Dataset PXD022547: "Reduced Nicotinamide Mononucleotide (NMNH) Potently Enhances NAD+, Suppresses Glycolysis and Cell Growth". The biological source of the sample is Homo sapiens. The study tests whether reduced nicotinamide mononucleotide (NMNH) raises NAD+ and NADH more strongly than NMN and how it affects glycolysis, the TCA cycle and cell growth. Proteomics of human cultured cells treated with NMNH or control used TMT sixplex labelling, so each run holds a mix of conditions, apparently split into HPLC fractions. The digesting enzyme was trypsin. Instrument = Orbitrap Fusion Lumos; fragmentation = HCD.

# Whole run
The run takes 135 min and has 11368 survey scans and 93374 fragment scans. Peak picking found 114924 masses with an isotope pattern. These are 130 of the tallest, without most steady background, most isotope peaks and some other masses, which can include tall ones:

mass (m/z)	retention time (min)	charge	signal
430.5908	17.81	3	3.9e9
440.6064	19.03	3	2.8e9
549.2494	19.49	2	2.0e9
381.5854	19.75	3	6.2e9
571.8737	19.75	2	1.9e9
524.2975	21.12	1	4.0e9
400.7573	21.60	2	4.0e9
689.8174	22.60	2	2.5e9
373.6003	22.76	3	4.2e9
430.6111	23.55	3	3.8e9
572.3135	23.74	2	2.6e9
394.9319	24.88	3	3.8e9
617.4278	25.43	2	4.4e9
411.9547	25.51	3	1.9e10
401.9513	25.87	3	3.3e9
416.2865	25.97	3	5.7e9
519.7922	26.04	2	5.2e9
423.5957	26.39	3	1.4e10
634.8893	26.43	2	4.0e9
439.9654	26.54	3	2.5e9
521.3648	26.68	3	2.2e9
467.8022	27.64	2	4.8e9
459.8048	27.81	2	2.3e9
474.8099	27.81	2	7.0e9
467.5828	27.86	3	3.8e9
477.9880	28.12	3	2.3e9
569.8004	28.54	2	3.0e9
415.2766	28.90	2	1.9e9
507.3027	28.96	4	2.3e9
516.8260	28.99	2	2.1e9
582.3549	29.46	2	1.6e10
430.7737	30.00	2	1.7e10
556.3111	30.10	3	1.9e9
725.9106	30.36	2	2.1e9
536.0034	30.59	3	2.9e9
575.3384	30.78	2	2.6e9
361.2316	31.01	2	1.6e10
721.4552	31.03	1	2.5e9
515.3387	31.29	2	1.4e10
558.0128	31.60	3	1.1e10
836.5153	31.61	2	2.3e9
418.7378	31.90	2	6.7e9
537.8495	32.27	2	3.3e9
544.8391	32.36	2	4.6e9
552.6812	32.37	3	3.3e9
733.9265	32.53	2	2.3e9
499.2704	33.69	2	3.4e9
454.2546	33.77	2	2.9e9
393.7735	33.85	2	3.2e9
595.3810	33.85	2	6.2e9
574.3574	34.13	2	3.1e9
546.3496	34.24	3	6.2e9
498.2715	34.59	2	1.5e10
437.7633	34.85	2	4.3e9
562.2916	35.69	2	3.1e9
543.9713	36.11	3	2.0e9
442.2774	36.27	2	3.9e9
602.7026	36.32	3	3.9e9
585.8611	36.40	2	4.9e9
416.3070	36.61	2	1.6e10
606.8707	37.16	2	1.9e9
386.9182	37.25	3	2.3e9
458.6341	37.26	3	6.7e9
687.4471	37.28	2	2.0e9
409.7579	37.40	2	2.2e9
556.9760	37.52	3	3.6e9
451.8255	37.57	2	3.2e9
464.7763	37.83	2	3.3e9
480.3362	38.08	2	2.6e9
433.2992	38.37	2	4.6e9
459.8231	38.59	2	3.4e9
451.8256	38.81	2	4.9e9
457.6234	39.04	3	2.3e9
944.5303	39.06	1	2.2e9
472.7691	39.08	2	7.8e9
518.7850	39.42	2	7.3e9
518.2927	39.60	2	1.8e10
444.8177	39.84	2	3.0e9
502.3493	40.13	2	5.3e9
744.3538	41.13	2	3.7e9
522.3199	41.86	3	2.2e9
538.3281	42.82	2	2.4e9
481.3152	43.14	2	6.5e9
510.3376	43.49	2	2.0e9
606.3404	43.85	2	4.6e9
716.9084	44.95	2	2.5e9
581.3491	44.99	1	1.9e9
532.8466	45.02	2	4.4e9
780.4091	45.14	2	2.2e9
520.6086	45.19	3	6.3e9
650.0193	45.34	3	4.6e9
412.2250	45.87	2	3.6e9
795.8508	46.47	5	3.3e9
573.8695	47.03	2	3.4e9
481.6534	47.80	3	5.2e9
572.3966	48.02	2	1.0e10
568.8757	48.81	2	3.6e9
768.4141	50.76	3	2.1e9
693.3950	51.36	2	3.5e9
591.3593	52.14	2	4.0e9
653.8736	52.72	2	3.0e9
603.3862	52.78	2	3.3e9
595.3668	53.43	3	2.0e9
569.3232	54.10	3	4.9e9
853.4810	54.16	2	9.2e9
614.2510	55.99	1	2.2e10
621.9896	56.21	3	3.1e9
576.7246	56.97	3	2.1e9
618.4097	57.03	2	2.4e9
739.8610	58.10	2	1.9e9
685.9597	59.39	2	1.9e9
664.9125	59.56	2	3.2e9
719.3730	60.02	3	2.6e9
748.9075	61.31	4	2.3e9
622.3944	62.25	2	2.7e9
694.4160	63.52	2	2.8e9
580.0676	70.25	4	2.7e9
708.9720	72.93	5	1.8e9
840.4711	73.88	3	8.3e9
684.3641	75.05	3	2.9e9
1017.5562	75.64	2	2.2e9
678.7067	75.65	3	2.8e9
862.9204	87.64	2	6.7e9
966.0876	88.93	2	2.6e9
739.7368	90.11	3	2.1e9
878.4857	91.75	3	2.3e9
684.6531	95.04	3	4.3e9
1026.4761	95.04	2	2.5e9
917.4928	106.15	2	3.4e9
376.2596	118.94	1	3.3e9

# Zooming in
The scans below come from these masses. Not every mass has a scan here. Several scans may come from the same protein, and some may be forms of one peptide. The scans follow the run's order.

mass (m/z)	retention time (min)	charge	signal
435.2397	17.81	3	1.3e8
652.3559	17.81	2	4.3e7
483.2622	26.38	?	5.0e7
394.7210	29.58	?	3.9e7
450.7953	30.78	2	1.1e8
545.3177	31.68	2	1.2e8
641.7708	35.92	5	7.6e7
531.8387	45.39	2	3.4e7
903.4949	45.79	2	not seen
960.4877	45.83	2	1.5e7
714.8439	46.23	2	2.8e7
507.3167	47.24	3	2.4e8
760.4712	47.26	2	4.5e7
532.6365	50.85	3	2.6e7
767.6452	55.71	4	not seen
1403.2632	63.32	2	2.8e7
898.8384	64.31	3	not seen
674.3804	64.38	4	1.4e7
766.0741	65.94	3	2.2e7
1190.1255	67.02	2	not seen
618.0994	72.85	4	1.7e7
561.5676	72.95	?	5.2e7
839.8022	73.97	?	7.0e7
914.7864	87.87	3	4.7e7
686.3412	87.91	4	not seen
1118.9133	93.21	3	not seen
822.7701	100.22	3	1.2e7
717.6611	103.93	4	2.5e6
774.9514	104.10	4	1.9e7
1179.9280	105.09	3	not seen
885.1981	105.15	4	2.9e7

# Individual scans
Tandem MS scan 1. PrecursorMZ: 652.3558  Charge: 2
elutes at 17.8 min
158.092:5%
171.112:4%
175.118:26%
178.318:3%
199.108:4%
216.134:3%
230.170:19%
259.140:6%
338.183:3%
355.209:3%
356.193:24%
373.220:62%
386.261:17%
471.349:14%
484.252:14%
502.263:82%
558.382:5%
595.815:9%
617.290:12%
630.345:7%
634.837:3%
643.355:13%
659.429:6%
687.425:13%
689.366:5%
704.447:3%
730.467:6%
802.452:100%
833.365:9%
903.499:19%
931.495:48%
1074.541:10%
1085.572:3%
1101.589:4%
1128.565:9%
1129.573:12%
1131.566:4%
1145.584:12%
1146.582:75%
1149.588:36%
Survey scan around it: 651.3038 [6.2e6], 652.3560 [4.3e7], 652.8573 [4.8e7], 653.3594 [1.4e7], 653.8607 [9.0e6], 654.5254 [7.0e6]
Match: LK(tmt)SEDEPTR - 99%
Source protein: Transportin-1 (TNPO1, Q92973) (or a close relative)
Peaks accounted for: {"y1-NH3": 158.092, "internal PT-CO": 171.112, "y1": 175.118, "internal PT": 199.108, "tag ion": 230.170, "y2-NH3": 259.140, "y3-H2O": 355.209, "y3-NH3": 356.193, "y3": 373.220, "b2": 471.349, "y4-H2O": 484.252, "y4": 502.263, "b3": 558.382, "y8(2+)": 595.815, "y5": 617.290, "precursor-H2O(2+)": 643.355, "a4": 659.429, "b4": 687.425, "internal K(tmt)SED": 689.366, "b5": 802.452, "y7": 833.365, "a6": 903.499, "b6": 931.495}

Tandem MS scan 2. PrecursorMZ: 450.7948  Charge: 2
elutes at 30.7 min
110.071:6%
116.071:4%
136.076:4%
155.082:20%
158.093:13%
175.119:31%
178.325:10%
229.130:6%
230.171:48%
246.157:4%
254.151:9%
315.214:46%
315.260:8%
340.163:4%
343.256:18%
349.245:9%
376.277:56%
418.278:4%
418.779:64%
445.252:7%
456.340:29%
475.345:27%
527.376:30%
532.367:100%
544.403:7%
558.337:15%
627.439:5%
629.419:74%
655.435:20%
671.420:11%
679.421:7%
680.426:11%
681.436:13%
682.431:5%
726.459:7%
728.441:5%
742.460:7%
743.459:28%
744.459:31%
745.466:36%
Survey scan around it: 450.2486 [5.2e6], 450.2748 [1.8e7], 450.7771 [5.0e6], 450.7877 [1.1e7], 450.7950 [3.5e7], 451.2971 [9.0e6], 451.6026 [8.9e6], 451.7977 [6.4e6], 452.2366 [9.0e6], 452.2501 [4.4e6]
Match: (tmt)-LAGLAAR - 85%
Source protein: Aminomethyltransferase, mitochondrial (AMT, P48728)
Peaks accounted for: {"y1-NH3": 158.093, "y1": 175.119, "y2-NH3": 229.130, "tag ion": 230.171, "y2": 246.157, "a1": 315.260, "b1": 343.256, "y6": 558.337, "a5": 627.439, "b5": 655.435}

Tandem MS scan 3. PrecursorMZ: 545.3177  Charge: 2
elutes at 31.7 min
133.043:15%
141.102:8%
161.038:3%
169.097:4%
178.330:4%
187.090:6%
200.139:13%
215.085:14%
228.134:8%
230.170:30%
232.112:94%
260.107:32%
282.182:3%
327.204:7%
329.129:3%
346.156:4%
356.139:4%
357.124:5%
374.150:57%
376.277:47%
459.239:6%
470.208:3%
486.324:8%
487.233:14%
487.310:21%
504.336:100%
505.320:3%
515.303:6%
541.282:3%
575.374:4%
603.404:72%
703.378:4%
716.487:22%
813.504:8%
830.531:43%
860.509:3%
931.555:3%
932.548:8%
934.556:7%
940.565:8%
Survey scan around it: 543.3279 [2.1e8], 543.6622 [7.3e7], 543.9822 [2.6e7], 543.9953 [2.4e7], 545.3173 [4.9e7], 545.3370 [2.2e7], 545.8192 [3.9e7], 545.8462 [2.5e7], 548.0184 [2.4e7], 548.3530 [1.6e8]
Match: C(cam)VNLVQK(tmt) - 99%
Source protein: Transportin-1 (TNPO1, Q92973)
Peaks accounted for: {"a1": 133.043, "internal NL-CO": 200.139, "internal NL": 228.134, "tag ion": 230.170, "a2": 232.112, "b2": 260.107, "internal VNL": 327.204, "a3": 346.156, "b3-H2O": 356.139, "b3-NH3": 357.124, "b3": 374.150, "y1": 376.277, "a4": 459.239, "b4-NH3": 470.208, "y2-H2O": 486.324, "b4": 487.233, "y2-NH3": 487.310, "y2": 504.336, "y3": 603.404, "y4": 716.487, "y5-NH3": 813.504, "y5": 830.531}

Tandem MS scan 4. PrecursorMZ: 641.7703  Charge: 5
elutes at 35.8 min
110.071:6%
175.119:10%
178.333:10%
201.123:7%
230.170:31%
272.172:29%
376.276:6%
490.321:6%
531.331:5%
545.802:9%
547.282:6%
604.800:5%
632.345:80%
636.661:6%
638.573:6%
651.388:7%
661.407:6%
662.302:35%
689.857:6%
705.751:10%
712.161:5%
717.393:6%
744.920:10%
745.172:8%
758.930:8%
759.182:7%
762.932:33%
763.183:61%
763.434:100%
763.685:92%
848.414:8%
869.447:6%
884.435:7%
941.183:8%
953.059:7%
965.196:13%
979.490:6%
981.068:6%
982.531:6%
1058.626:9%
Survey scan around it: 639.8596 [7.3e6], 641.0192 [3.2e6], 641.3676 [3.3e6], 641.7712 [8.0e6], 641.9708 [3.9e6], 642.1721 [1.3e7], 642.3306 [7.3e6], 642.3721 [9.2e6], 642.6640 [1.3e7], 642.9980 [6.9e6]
Match: (tmt)-MGGEEK(tmt)PIGAGEEK(tmt)QK(tmt)EGGK(tmt) - 60%
Source protein: Threonine--tRNA ligase 1, cytoplasmic (TARS1, P26639), if the peptide is right
Peaks accounted for: {"tag ion": 230.170, "y1": 376.276, "y3": 490.321, "b6(2+)": 545.802, "y14(3+)": 705.751, "y12(2+)": 953.059}

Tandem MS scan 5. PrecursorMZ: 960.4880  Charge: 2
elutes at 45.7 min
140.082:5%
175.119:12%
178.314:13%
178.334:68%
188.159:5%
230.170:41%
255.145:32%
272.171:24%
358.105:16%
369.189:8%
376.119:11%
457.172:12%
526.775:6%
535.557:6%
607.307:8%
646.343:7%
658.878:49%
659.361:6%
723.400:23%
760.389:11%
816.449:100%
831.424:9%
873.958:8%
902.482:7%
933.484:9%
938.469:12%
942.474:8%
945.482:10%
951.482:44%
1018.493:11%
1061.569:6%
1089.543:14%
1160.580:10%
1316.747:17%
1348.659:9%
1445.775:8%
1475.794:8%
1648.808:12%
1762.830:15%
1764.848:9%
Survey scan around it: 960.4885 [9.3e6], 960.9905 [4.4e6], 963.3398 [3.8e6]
Match: (ac)-MDSVEK(tmt)GAATSVSNPR - 99%
Source protein: N-acylneuraminate cytidylyltransferase (CMAS, Q8NFW8)
Peaks accounted for: {"y1": 175.119, "tag ion": 230.170, "y2-NH3": 255.145, "y2": 272.171, "b3-H2O": 358.105, "y3-NH3": 369.189, "b3": 376.119, "b4-H2O": 457.172, "y11(2+)": 658.878, "y12(2+)": 723.400, "y7": 760.389, "y14(2+)": 816.449, "y8": 831.424, "y15(2+)": 873.958, "y9": 902.482, "y10-NH3": 942.474, "precursor-H2O(2+)": 951.482, "b7": 1018.493, "b8": 1089.543, "b9": 1160.580, "y11": 1316.747, "b11": 1348.659, "y12": 1445.775, "b14": 1648.808}

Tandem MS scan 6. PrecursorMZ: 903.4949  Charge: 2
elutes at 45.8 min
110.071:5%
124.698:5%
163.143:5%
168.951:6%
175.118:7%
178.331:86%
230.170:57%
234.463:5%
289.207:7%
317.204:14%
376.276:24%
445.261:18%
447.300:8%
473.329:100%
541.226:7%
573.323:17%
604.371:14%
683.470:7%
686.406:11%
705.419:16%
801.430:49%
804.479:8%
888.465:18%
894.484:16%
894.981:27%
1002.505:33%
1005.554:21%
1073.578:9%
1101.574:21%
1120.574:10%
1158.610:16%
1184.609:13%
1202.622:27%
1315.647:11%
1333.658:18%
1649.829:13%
Match: (tmt)-SQQLDSNVTMPK(tmt) - 99%
Source protein: Gem-associated protein 2 (GEMIN2, O14893)
Peaks accounted for: {"tag ion": 230.170, "a1": 289.207, "b1": 317.204, "y1": 376.276, "b2": 445.261, "y2": 473.329, "b3": 573.323, "y3": 604.371, "b4": 686.406, "y4": 705.419, "b5": 801.430, "y5": 804.479, "b6": 888.465, "precursor-H2O(2+)": 894.484, "precursor-NH3(2+)": 894.981, "b7": 1002.505, "y7": 1005.554, "a8": 1073.578, "b8": 1101.574, "y8": 1120.574, "b9-H2O": 1184.609, "b9": 1202.622, "b10-H2O": 1315.647, "b10": 1333.658}

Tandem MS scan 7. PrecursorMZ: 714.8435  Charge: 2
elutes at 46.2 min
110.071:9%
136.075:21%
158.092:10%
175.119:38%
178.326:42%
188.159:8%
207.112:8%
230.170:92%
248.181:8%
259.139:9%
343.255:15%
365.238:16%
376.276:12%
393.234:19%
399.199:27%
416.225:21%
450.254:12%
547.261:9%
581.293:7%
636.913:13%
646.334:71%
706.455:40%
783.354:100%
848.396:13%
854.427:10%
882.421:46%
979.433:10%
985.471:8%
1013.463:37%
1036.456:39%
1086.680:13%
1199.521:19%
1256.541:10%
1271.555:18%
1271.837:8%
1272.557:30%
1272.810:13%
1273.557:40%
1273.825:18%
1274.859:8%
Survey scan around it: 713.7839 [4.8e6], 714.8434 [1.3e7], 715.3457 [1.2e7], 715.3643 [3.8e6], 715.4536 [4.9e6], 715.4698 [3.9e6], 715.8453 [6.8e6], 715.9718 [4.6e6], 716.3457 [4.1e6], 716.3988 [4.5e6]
Match: (tmt)-YGMSDVMPSGR - 99%
Source protein: Pumilio homolog 1 (PUM1, Q14671)
Peaks accounted for: {"Y immonium": 136.075, "y1-NH3": 158.092, "y1": 175.119, "tag ion": 230.170, "a1": 365.238, "b1": 393.234, "y4-NH3": 399.199, "y4": 416.225, "b2": 450.254, "y5": 547.261, "b3": 581.293, "y6": 646.334, "b5": 783.354, "y8": 848.396, "a6": 854.427, "b6": 882.421, "y9": 979.433, "a7": 985.471, "b7": 1013.463, "y10": 1036.456}

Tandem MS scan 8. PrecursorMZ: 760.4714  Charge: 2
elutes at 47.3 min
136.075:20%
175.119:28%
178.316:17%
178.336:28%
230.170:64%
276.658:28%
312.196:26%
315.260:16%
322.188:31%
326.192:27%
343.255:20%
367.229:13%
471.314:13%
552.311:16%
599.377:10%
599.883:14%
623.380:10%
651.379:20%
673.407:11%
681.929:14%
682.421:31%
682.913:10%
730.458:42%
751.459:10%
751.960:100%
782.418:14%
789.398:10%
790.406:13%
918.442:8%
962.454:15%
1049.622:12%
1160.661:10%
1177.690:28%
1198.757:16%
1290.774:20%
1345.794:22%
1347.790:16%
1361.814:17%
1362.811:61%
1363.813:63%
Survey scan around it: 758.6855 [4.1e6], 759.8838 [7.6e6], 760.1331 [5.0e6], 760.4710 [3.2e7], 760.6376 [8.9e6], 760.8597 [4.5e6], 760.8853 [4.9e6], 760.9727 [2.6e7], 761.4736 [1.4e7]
Match: (tmt)-LQQLK(tmt)EFR - 99%
Source protein: Threonine--tRNA ligase 1, cytoplasmic (TARS1, P26639)
Peaks accounted for: {"y1": 175.119, "tag ion": 230.170, "a1": 315.260, "y2": 322.188, "b1": 343.255, "b2": 471.314, "b3": 599.377, "b6(2+)": 599.883, "precursor-NH3(2+)": 751.960, "y6": 1049.622, "y7-NH3": 1160.661, "y7": 1177.690, "b6": 1198.757}

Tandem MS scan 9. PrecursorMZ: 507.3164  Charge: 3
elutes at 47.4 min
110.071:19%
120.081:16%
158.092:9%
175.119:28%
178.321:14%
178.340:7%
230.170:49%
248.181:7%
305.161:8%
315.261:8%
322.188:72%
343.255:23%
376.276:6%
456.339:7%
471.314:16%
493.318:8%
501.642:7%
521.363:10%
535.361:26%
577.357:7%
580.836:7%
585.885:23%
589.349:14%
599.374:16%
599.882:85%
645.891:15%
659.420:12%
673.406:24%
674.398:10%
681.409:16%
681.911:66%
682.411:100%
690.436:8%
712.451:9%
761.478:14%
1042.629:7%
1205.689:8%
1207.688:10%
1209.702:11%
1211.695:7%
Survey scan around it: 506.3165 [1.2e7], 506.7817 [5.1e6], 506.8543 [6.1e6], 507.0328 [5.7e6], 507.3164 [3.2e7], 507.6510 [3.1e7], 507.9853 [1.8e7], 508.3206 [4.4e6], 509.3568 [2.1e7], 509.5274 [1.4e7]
Same neutral mass as scan 8, at another charge and at about the same time. Recurring here: scan 8's b1, b2, b3, b6(2+), y1 and y2.
Match: (tmt)-LQQLK(tmt)EFR - 99%
Source protein: Threonine--tRNA ligase 1, cytoplasmic (TARS1, P26639)
Peaks accounted for: {"F immonium": 120.081, "y1-NH3": 158.092, "y1": 175.119, "tag ion": 230.170, "y2-NH3": 305.161, "a1": 315.261, "y2": 322.188, "b1": 343.255, "b2": 471.314, "precursor-NH3(3+)": 501.642, "b5(2+)": 535.361, "y7-NH3(2+)": 580.836, "y7(2+)": 589.349, "b3": 599.374, "b6(2+)": 599.882, "b4": 712.451}

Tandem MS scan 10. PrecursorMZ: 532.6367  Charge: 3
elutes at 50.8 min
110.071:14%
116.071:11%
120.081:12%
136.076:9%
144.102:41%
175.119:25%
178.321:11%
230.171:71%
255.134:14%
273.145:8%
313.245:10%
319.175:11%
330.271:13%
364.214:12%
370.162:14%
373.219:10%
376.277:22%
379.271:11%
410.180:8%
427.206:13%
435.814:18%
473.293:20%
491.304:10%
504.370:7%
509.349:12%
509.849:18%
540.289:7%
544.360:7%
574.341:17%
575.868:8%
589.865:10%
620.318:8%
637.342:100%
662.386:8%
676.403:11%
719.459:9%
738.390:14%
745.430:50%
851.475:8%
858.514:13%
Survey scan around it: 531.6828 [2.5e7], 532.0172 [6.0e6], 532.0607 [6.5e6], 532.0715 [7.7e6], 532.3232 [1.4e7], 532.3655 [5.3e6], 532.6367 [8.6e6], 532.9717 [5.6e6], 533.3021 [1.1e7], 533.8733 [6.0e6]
Match: (tmt)-VTDK(lac)LTPIHDR - 75%
Source protein: Proteasome subunit beta type-6 (PSMB6, P28072), if the peptide is right
Peaks accounted for: {"H immonium": 110.071, "y1": 175.119, "tag ion": 230.171, "y5(2+)": 319.175, "b4-H2O(2+)": 364.214, "b4(2+)": 373.219, "y3-NH3": 410.180, "y3": 427.206, "y4": 540.289, "y5-NH3": 620.318, "y5": 637.342, "y6": 738.390, "b4": 745.430, "y7": 851.475, "b5": 858.514}

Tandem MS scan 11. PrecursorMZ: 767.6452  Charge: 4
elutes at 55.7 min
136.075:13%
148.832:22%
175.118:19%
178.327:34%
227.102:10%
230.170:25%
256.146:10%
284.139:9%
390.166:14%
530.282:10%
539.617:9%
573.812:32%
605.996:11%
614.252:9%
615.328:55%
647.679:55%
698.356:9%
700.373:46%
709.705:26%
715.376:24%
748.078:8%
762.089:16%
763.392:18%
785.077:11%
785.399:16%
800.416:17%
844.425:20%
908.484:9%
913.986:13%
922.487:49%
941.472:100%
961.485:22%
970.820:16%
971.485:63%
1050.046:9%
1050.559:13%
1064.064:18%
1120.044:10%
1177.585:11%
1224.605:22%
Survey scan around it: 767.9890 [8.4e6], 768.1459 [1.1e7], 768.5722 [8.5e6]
Match: (tmt)-NK(tmt)EGSGDGGRAELNPWPEYIYTR - 90%
Source protein: Threonine--tRNA ligase 1, cytoplasmic (TARS1, P26639)
Peaks accounted for: {"Y immonium": 136.075, "y1": 175.118, "internal PE": 227.102, "tag ion": 230.170, "internal PW-CO": 256.146, "internal PW": 284.139, "internal PEY": 390.166, "b12(3+)": 539.617, "b7(2+)": 573.812, "b14(3+)": 615.328, "b15(3+)": 647.679, "y5-NH3": 698.356, "b10-NH3(2+)": 700.373, "b16(3+)": 709.705, "y5": 715.376, "precursor-NH3(4+)": 763.392, "b18(3+)": 785.077, "b12-NH3(2+)": 800.416, "y6": 844.425, "b14-NH3(2+)": 913.986, "b14(2+)": 922.487, "y7": 941.472, "y16(2+)": 961.485, "b16(2+)": 1064.064, "y9": 1224.605}

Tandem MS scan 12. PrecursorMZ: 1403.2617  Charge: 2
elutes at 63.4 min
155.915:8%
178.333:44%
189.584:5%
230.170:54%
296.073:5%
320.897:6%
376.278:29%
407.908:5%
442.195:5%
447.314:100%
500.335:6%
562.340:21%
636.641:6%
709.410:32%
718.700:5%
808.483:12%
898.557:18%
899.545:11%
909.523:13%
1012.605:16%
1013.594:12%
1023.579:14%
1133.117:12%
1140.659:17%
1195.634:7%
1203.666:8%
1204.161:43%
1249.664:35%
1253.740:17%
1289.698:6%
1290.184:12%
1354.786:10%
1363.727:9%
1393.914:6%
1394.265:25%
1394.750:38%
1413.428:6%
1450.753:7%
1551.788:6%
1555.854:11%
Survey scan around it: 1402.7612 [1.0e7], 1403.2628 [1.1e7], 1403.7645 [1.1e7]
Match: no confident match

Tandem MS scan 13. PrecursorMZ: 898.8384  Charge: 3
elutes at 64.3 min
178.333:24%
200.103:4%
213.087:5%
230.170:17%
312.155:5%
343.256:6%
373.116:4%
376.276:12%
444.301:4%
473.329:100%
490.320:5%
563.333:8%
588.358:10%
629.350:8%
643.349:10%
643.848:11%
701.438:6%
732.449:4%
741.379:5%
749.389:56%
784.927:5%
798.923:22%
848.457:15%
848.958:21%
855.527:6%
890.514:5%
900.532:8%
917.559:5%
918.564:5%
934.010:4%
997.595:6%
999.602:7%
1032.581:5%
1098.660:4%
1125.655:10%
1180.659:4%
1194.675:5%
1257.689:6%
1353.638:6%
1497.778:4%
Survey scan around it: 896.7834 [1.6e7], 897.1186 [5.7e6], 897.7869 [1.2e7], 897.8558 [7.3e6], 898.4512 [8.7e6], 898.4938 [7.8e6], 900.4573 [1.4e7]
Match: (tmt)-RVQIEAAQC(cam)PDVVVAQIDPK(tmt) - 99%
Source protein: Gem-associated protein 2 (GEMIN2, O14893)
Peaks accounted for: {"internal AQ": 200.103, "internal PD": 213.087, "tag ion": 230.170, "internal PDV": 312.155, "internal C(cam)PD": 373.116, "y1": 376.276, "y2": 473.329, "b8(2+)": 563.333, "y3": 588.358, "b9(2+)": 643.349, "b9(2+) isotope": 643.848, "y4": 701.438, "b11(2+)": 749.389, "b12(2+)": 798.923, "b13(2+)": 848.457, "b13(2+) isotope": 848.958, "b5": 855.527, "y6": 900.532, "b7": 997.595, "y7": 999.602, "y8": 1098.660, "b8": 1125.655, "b11": 1497.778}

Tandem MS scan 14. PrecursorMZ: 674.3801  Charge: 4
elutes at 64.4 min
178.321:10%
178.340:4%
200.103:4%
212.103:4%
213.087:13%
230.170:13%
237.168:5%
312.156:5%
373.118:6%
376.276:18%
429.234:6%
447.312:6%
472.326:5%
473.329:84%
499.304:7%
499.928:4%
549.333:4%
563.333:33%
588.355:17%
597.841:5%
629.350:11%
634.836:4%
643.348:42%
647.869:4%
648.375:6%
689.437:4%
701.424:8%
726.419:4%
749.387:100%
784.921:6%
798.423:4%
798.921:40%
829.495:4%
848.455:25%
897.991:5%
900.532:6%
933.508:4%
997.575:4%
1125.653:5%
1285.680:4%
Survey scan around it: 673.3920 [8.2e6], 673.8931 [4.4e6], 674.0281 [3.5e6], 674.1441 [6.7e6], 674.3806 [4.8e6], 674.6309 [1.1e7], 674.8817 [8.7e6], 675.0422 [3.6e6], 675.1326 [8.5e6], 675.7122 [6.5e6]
Same neutral mass as scan 13, in a different charge state and at about the same time. Recurring here: that scan's b9(2+), b11(2+), b12(2+), b13(2+), y1, y2, y3 and y6.
Match: (tmt)-RVQIEAAQC(cam)PDVVVAQIDPK(tmt) - 99%
Source protein: Gem-associated protein 2 (GEMIN2, O14893)
Peaks accounted for: {"internal AQ": 200.103, "internal PD": 213.087, "tag ion": 230.170, "y2(2+)": 237.168, "internal PDV": 312.156, "internal C(cam)PD": 373.118, "y1": 376.276, "y2": 473.329, "b7(2+)": 499.304, "b8(2+)": 563.333, "y3": 588.355, "b9-NH3(2+)": 634.836, "b9(2+)": 643.348, "y10-NH3(2+)": 648.375, "b11(2+)": 749.387, "b12(2+)": 798.921, "y5": 829.495, "b13(2+)": 848.455, "b14(2+)": 897.991, "y6": 900.532, "b15(2+)": 933.508, "b8": 1125.653, "b9": 1285.680}

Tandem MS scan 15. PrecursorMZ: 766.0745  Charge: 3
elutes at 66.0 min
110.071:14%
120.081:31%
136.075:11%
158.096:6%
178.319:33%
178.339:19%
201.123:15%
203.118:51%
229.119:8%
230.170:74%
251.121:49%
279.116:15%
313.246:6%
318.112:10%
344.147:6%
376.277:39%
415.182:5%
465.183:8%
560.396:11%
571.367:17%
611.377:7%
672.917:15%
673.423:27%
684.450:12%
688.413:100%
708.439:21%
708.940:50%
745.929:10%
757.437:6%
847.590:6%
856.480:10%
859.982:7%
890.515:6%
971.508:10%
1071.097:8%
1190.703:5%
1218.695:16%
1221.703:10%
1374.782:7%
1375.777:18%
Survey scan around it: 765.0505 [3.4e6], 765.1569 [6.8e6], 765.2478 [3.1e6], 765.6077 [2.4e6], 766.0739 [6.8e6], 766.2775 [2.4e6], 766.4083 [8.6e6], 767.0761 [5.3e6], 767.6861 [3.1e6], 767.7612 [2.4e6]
Match: FMADIDLDPGC(cam)TLNK(tmt)K(tmt) - 99%
Source protein: Threonine--tRNA ligase 1, cytoplasmic (TARS1, P26639)
Peaks accounted for: {"F immonium": 120.081, "tag ion": 230.170, "a2": 251.121, "b2": 279.116, "internal MAD": 318.112, "internal DID": 344.147, "y1": 376.277, "internal ADID": 415.182, "b4": 465.183, "y6(2+)": 611.377, "y8(2+)": 688.413, "y9(2+)": 745.929, "y3": 847.590, "y11(2+)": 859.982}

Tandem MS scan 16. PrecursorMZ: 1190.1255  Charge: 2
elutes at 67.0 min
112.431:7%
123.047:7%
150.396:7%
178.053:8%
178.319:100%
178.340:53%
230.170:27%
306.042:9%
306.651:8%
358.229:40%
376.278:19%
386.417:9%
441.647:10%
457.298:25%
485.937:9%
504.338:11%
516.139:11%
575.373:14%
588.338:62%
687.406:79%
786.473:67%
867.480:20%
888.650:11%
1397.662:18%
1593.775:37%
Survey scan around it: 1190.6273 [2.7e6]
Match: (tmt)-QVMVVPVGPTC(cam)DEYAQK(tmt) - 99%
Source protein: Threonine--tRNA ligase 1, cytoplasmic (TARS1, P26639)
Peaks accounted for: {"tag ion": 230.170, "b1": 358.229, "y1": 376.278, "b2": 457.298, "y2": 504.338, "y3": 575.373, "b3": 588.338, "b4": 687.406, "b5": 786.473, "y5": 867.480, "y10": 1397.662, "y12": 1593.775}

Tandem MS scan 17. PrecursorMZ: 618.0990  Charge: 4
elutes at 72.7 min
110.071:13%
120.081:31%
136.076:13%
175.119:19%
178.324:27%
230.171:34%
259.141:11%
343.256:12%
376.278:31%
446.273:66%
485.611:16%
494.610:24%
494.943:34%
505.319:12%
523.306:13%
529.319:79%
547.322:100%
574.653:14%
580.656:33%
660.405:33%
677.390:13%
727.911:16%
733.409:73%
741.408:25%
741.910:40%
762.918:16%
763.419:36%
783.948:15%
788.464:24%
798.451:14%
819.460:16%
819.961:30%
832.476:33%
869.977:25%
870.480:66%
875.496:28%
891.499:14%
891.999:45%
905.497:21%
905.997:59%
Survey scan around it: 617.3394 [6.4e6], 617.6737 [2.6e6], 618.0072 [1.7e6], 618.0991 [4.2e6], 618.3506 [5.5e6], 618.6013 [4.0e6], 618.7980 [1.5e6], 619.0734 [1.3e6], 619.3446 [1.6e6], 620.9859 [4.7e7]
Match: (tmt)-LADFGVLHRNELSGALTGLTR - 99%
Source protein: Threonine--tRNA ligase 1, cytoplasmic (TARS1, P26639)
Peaks accounted for: {"H immonium": 110.071, "F immonium": 120.081, "y1": 175.119, "tag ion": 230.171, "y2-NH3": 259.141, "b1": 343.256, "y4": 446.273, "b11(3+)": 494.610, "b11(3+) isotope": 494.943, "b3": 529.319, "y5": 547.322, "y6": 660.405, "b5": 733.409, "b11(2+)": 741.408, "b11(2+) isotope": 741.910, "y14(2+)": 762.918, "y8": 788.464, "y15(2+)": 819.460, "y15(2+) isotope": 819.961, "b6": 832.476, "b14(2+)": 869.977, "y9": 875.496, "b15(2+)": 905.497}

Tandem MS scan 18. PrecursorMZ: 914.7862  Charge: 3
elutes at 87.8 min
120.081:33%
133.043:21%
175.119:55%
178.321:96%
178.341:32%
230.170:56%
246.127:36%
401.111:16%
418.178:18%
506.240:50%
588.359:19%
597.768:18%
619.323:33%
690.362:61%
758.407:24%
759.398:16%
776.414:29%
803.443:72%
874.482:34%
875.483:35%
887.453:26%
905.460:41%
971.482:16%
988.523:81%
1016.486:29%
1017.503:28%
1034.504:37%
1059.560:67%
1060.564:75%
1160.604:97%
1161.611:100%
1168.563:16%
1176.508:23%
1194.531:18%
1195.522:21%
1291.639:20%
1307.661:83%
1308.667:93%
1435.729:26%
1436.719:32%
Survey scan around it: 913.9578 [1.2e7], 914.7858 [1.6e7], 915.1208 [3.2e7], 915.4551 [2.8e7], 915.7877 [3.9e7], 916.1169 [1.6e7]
Match: EGMTK(tmt)EEC(cam)LQFTANALALAMER - 99%
Source protein: Proteasome subunit beta type-6 (PSMB6, P28072)
Peaks accounted for: {"F immonium": 120.081, "C(cam) immonium": 133.043, "y1": 175.119, "tag ion": 230.170, "y3-NH3": 418.178, "y4": 506.240, "b8(2+)": 597.768, "y5": 619.323, "y6": 690.362, "b5-H2O": 758.407, "b5-NH3": 759.398, "b5": 776.414, "y7": 803.443, "y8": 874.482, "y8 isotope": 875.483, "b6-H2O": 887.453, "b6": 905.460, "y9-NH3": 971.482, "y9": 988.523, "b7-H2O": 1016.486, "b7": 1034.504, "y10": 1059.560, "y10 isotope": 1060.564, "y11": 1160.604, "y11 isotope": 1161.611, "b8-H2O": 1176.508, "b8": 1194.531, "y12": 1307.661, "y12 isotope": 1308.667, "y13": 1435.729}

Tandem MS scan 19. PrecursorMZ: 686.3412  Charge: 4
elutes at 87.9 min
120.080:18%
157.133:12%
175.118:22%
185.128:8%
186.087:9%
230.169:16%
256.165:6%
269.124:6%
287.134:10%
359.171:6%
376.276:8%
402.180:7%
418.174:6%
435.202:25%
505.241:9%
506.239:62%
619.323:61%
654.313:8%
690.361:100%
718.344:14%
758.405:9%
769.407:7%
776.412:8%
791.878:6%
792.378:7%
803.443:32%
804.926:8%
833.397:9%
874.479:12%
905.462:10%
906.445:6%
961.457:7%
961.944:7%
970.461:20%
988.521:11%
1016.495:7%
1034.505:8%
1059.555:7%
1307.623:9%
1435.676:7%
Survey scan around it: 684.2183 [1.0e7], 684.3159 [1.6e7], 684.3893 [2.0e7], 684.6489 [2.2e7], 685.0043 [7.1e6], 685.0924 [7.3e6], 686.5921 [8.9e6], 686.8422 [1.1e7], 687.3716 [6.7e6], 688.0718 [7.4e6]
Same neutral mass as scan 18, in a different charge state and at about the same time. Recurring here: scan 18's y1, y4, y5, y6, y7, y8, y9 and y10.
Match: EGMTK(tmt)EEC(cam)LQFTANALALAMER - 99%
Source protein: Proteasome subunit beta type-6 (PSMB6, P28072)
Peaks accounted for: {"F immonium": 120.080, "internal AL-CO": 157.133, "y1": 175.118, "internal AL": 185.128, "internal AN": 186.087, "tag ion": 230.169, "internal ALA": 256.165, "y2-NH3": 287.134, "internal C(cam)LQ": 402.180, "y3-NH3": 418.174, "y3": 435.202, "y4": 506.239, "y5": 619.323, "b9(2+)": 654.313, "y6": 690.361, "b10(2+)": 718.344, "b5-H2O": 758.405, "b5": 776.412, "b11(2+)": 791.878, "b11(2+) isotope": 792.378, "y7": 803.443, "b12-H2O(2+)": 833.397, "y8": 874.479, "b6": 905.462, "b15-H2O(2+)": 961.457, "b15-NH3(2+)": 961.944, "b15(2+)": 970.461, "y9": 988.521, "b7-H2O": 1016.495, "b7": 1034.505, "y10": 1059.555, "b9": 1307.623, "b10": 1435.676}

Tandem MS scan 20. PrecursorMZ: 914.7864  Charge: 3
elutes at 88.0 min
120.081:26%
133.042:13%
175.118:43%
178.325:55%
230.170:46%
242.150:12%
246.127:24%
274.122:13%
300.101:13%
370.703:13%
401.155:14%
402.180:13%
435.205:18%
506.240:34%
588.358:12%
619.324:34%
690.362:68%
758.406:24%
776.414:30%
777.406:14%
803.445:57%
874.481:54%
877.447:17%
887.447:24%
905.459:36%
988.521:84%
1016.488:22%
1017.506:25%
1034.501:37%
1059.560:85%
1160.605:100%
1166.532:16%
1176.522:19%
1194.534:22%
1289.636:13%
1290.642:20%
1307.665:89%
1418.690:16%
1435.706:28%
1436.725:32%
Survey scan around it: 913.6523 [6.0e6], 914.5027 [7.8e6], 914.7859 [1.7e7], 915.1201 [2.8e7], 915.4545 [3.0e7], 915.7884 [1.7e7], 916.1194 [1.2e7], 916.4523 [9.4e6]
The same precursor as scan 18 and at about the same time. The peaks in common include that scan's y5, y6, y7, y8, y9, y10, y11 and y12.
Match: EGMTK(tmt)EEC(cam)LQFTANALALAMER - 99%
Source protein: Proteasome subunit beta type-6 (PSMB6, P28072)
Peaks accounted for: {"F immonium": 120.081, "C(cam) immonium": 133.042, "y1": 175.118, "tag ion": 230.170, "internal LQ": 242.150, "internal C(cam)L-CO": 246.127, "internal C(cam)L": 274.122, "b3-H2O": 300.101, "b4-H2O": 401.155, "internal C(cam)LQ": 402.180, "y3": 435.205, "y4": 506.240, "internal TK(tmt)E": 588.358, "y5": 619.324, "y6": 690.362, "b5-H2O": 758.406, "b5": 776.414, "y7": 803.445, "y8": 874.481, "b6-H2O": 887.447, "b6": 905.459, "y9": 988.521, "b7-H2O": 1016.488, "b7": 1034.501, "y10": 1059.560, "y11": 1160.605, "a8": 1166.532, "b8-H2O": 1176.522, "b8": 1194.534, "y12-NH3": 1290.642, "y12": 1307.665, "y13-NH3": 1418.690}

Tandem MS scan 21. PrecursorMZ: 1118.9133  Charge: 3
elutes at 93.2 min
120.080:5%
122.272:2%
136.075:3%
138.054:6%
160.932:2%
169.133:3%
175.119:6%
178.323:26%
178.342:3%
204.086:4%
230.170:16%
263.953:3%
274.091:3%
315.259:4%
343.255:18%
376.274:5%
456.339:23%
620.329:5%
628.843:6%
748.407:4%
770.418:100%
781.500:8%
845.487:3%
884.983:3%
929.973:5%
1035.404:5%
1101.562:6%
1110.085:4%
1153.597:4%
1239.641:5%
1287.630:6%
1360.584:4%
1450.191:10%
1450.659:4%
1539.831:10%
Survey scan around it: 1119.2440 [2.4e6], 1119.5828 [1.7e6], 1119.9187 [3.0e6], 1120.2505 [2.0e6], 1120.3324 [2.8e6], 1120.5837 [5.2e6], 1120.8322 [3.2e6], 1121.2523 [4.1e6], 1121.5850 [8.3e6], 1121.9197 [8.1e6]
Match: (tmt)-LLPVEPC(cam)DLTEGFDPSVPPRTPQEYLR - 90%
Source protein: Gem-associated protein 2 (GEMIN2, O14893)
Peaks accounted for: {"F immonium": 120.080, "Y immonium": 136.075, "y1": 175.119, "tag ion": 230.170, "a1": 315.259, "b1": 343.255, "b2": 456.339, "y10-NH3(2+)": 620.329, "y10(2+)": 628.843, "y13(2+)": 770.418, "b5": 781.500, "y16(2+)": 929.973, "y19(2+)": 1101.562, "b8": 1153.597, "y10-NH3": 1239.641, "y22(2+)": 1287.630, "y25(2+)": 1450.191, "y13": 1539.831}

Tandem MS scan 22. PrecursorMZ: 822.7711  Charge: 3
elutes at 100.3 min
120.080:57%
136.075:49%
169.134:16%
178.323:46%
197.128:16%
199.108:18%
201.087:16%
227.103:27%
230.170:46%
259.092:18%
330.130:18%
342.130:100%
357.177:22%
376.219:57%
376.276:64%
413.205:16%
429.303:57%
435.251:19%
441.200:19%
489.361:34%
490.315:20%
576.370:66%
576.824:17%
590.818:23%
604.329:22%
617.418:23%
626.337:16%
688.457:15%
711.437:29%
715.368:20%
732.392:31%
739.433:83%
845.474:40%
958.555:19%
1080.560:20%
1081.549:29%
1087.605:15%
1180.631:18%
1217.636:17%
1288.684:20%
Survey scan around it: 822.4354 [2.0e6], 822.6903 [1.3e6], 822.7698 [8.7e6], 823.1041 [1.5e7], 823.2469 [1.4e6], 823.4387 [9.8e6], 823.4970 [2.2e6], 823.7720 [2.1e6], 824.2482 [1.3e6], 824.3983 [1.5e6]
Match: unidentified

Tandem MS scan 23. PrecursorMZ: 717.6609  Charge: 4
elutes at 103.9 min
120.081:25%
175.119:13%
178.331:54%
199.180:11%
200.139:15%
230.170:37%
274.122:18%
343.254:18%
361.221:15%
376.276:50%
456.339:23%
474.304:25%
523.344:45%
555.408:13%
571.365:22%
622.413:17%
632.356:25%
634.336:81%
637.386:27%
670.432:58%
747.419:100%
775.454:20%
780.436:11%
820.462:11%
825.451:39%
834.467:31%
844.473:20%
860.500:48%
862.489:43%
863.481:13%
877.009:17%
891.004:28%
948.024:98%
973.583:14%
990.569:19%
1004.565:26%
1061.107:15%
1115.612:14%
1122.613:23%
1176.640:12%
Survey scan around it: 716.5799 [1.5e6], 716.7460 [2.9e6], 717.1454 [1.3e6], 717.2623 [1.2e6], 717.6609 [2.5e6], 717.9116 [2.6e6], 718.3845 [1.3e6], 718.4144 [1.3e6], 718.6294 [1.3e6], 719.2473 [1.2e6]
Match: LLVDSK(tmt)DDERVPALNLLIC(cam)LVSR - 90%
Source protein: Gem-associated protein 2 (GEMIN2, O14893)
Peaks accounted for: {"y1": 175.119, "a2": 199.180, "tag ion": 230.170, "internal IC(cam)": 274.122, "y3": 361.221, "y4": 474.304, "b15(3+)": 632.356, "y5": 634.336, "y6": 747.419, "b13-H2O(2+)": 825.451, "b13(2+)": 834.467, "y7": 860.500, "y15(2+)": 877.009, "b14(2+)": 891.004, "b15(2+)": 948.024, "y8": 973.583, "b16(2+)": 1004.565, "b17(2+)": 1061.107, "b8": 1115.612}

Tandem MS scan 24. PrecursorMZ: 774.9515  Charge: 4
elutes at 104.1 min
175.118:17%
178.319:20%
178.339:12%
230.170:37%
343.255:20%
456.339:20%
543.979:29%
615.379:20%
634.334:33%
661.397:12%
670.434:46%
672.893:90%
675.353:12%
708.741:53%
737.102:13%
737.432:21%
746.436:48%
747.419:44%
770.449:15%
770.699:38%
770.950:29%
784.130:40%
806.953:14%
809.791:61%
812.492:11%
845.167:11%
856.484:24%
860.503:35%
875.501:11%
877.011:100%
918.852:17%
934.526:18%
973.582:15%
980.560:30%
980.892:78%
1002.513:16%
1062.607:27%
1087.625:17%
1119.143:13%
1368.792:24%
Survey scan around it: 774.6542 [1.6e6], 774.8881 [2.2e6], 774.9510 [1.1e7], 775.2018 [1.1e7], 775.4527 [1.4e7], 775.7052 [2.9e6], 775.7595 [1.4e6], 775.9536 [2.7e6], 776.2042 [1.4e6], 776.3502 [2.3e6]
Compared with scan 23, this peptide measures about 229.16 Da heavier. Recurring here: that scan's y1, y5, y6, y7, y8 and y15(2+). Moved by the same mass, divided by the ion's charge: that scan's b15(2+) to 1062.607, b15(3+) to 708.741, b16(2+) to 1119.143.
Match: (tmt)-LLVDSK(tmt)DDERVPALNLLIC(cam)LVSR - 99%
Source protein: Gem-associated protein 2 (GEMIN2, O14893)
Peaks accounted for: {"y1": 175.118, "tag ion": 230.170, "b1": 343.255, "b2": 456.339, "b10(3+)": 543.979, "b7(2+)": 615.379, "y5": 634.334, "b4": 670.434, "b8(2+)": 672.893, "internal DSK(tmt)D": 675.353, "b15(3+)": 708.741, "b16(3+)": 746.436, "y6": 747.419, "precursor-H2O(4+)": 770.449, "precursor-NH3(4+)": 770.699, "precursor-NH3(4+) isotope": 770.950, "b17(3+)": 784.130, "b10-NH3(2+)": 806.953, "y19(3+)": 809.791, "y14(2+)": 812.492, "b11-NH3(2+)": 856.484, "y7": 860.503, "y15(2+)": 877.011, "y22(3+)": 918.852, "y16(2+)": 934.526, "y8": 973.582, "b15(2+)": 1062.607, "y9": 1087.625, "b16(2+)": 1119.143, "y12": 1368.792}

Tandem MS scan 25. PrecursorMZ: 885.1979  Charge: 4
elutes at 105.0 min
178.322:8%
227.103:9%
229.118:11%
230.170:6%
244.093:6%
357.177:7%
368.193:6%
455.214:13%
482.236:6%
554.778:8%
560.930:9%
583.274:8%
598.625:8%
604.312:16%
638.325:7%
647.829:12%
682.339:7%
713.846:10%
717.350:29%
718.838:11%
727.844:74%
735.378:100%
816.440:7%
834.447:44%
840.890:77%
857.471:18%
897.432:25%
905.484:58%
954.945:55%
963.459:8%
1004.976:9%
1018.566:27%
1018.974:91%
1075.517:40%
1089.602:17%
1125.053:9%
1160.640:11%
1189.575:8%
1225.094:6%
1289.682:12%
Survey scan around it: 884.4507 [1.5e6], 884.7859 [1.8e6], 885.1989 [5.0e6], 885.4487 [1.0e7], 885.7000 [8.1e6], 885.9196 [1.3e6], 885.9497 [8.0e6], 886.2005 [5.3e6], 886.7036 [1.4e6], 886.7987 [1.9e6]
Match: (tmt)-SLRDDYEVSC(cam)PELDQLVEAALAVPGVYGSR - 99%
Source protein: Galactokinase (GALK1, P51570)
Peaks accounted for: {"internal PE": 227.103, "internal EV": 229.118, "tag ion": 230.170, "internal DQ": 244.093, "internal LDQ": 357.177, "y7(2+)": 368.193, "internal PELD": 455.214, "y4": 482.236, "b7(2+)": 554.778, "internal PELDQ": 583.274, "b8(2+)": 604.312, "y6": 638.325, "b9(2+)": 647.829, "b10-H2O(2+)": 718.838, "b10(2+)": 727.844, "y7": 735.378, "b5": 816.440, "y8": 834.447, "b12(2+)": 840.890, "b13(2+)": 897.432, "y9": 905.484, "b14(2+)": 954.945, "y10": 1018.566, "b15(2+)": 1018.974, "b16(2+)": 1075.517, "y11": 1089.602, "b17(2+)": 1125.053, "y12": 1160.640, "b18(2+)": 1189.575, "b19(2+)": 1225.094, "y13": 1289.682}

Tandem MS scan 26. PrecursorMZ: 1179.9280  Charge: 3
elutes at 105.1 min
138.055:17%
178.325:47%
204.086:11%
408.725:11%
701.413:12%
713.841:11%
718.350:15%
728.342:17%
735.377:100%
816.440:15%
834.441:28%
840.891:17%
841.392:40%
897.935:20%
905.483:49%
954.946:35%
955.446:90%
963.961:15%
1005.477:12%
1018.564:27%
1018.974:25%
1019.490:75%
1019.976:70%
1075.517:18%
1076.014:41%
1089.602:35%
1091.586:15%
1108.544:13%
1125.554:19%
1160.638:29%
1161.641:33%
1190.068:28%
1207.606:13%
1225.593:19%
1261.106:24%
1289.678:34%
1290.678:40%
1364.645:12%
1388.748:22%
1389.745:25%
The same neutral mass as scan 25, at another charge and at about the same time. Shared peaks include that scan's b16(2+), y7, y8, y9, y10, y11, y12 and y13.
Match: (tmt)-SLRDDYEVSC(cam)PELDQLVEAALAVPGVYGSR - 99%
Source protein: Galactokinase (GALK1, P51570)
Peaks accounted for: {"b5(2+)": 408.725, "b4": 701.413, "y7-NH3": 718.350, "y7": 735.377, "b5": 816.440, "y8": 834.441, "b12(2+)": 840.891, "y9": 905.483, "b14(2+)": 954.946, "y10": 1018.564, "b15(2+)": 1018.974, "b16(2+)": 1075.517, "b16(2+) isotope": 1076.014, "y11": 1089.602, "b7": 1108.544, "y12": 1160.638, "y12 isotope": 1161.641, "b8": 1207.606, "y13": 1289.678, "y13 isotope": 1290.678, "y14": 1388.748, "y14 isotope": 1389.745}

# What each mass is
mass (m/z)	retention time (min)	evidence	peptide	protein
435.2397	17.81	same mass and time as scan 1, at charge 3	LK(tmt)SEDEPTR	TNPO1 (or a close relative)
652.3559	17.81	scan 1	LK(tmt)SEDEPTR	TNPO1 (or a close relative)
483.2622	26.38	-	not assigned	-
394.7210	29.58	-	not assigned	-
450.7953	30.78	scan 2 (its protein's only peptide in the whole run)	(tmt)-LAGLAAR	AMT (rests on one peptide)
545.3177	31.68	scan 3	C(cam)VNLVQK(tmt)	TNPO1
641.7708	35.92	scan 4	(tmt)-MGGEEK(tmt)PIGAGEEK(tmt)QK(tmt)EGGK(tmt) (uncertain)	TARS1, if the peptide is right
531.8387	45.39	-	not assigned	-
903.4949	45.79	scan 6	(tmt)-SQQLDSNVTMPK(tmt)	GEMIN2
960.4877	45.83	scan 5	(ac)-MDSVEK(tmt)GAATSVSNPR	CMAS
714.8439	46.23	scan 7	(tmt)-YGMSDVMPSGR	PUM1
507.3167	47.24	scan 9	(tmt)-LQQLK(tmt)EFR	TARS1
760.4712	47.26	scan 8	(tmt)-LQQLK(tmt)EFR	TARS1
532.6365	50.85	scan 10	(tmt)-VTDK(lac)LTPIHDR (uncertain)	PSMB6, if the peptide is right
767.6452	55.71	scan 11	(tmt)-NK(tmt)EGSGDGGRAELNPWPEYIYTR	TARS1
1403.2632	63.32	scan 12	not assigned	-
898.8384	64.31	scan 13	(tmt)-RVQIEAAQC(cam)PDVVVAQIDPK(tmt)	GEMIN2
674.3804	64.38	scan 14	(tmt)-RVQIEAAQC(cam)PDVVVAQIDPK(tmt)	GEMIN2
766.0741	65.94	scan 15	FMADIDLDPGC(cam)TLNK(tmt)K(tmt)	TARS1
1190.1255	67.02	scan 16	(tmt)-QVMVVPVGPTC(cam)DEYAQK(tmt)	TARS1
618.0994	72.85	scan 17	(tmt)-LADFGVLHRNELSGALTGLTR	TARS1
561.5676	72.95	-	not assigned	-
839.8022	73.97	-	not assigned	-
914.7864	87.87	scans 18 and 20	EGMTK(tmt)EEC(cam)LQFTANALALAMER	PSMB6
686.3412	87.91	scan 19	EGMTK(tmt)EEC(cam)LQFTANALALAMER	PSMB6
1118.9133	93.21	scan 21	(tmt)-LLPVEPC(cam)DLTEGFDPSVPPRTPQEYLR	GEMIN2
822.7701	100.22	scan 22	not assigned	-
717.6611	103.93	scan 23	LLVDSK(tmt)DDERVPALNLLIC(cam)LVSR	GEMIN2
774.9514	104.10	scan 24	(tmt)-LLVDSK(tmt)DDERVPALNLLIC(cam)LVSR	GEMIN2
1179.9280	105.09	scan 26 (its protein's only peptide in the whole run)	(tmt)-SLRDDYEVSC(cam)PELDQLVEAALAVPGVYGSR	GALK1 (rests on one peptide)
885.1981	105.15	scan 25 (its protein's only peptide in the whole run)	(tmt)-SLRDDYEVSC(cam)PELDQLVEAALAVPGVYGSR	GALK1 (rests on one peptide)

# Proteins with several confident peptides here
- Scans 1 and 3: 2 peptides of Transportin-1 (TNPO1, Q92973). These scans cover residues 65-73 and 620-626 of its 898 residues. 1 of the peptides could also come from a close relative.
- Scans 6, 13, 14, 21, 23 and 24: 4 peptides of Gem-associated protein 2 (GEMIN2, O14893). These scans cover residues 28-74, 126-137 and 246-268 of its 280 residues.
- Scans 8, 9, 11, 15, 16 and 17: 5 peptides of Threonine--tRNA ligase 1, cytoplasmic (TARS1, P26639). These scans cover residues 35-57, 434-454, 620-636, 646-661 and 708-715 of its 723 residues. Scan 4 may belong here too.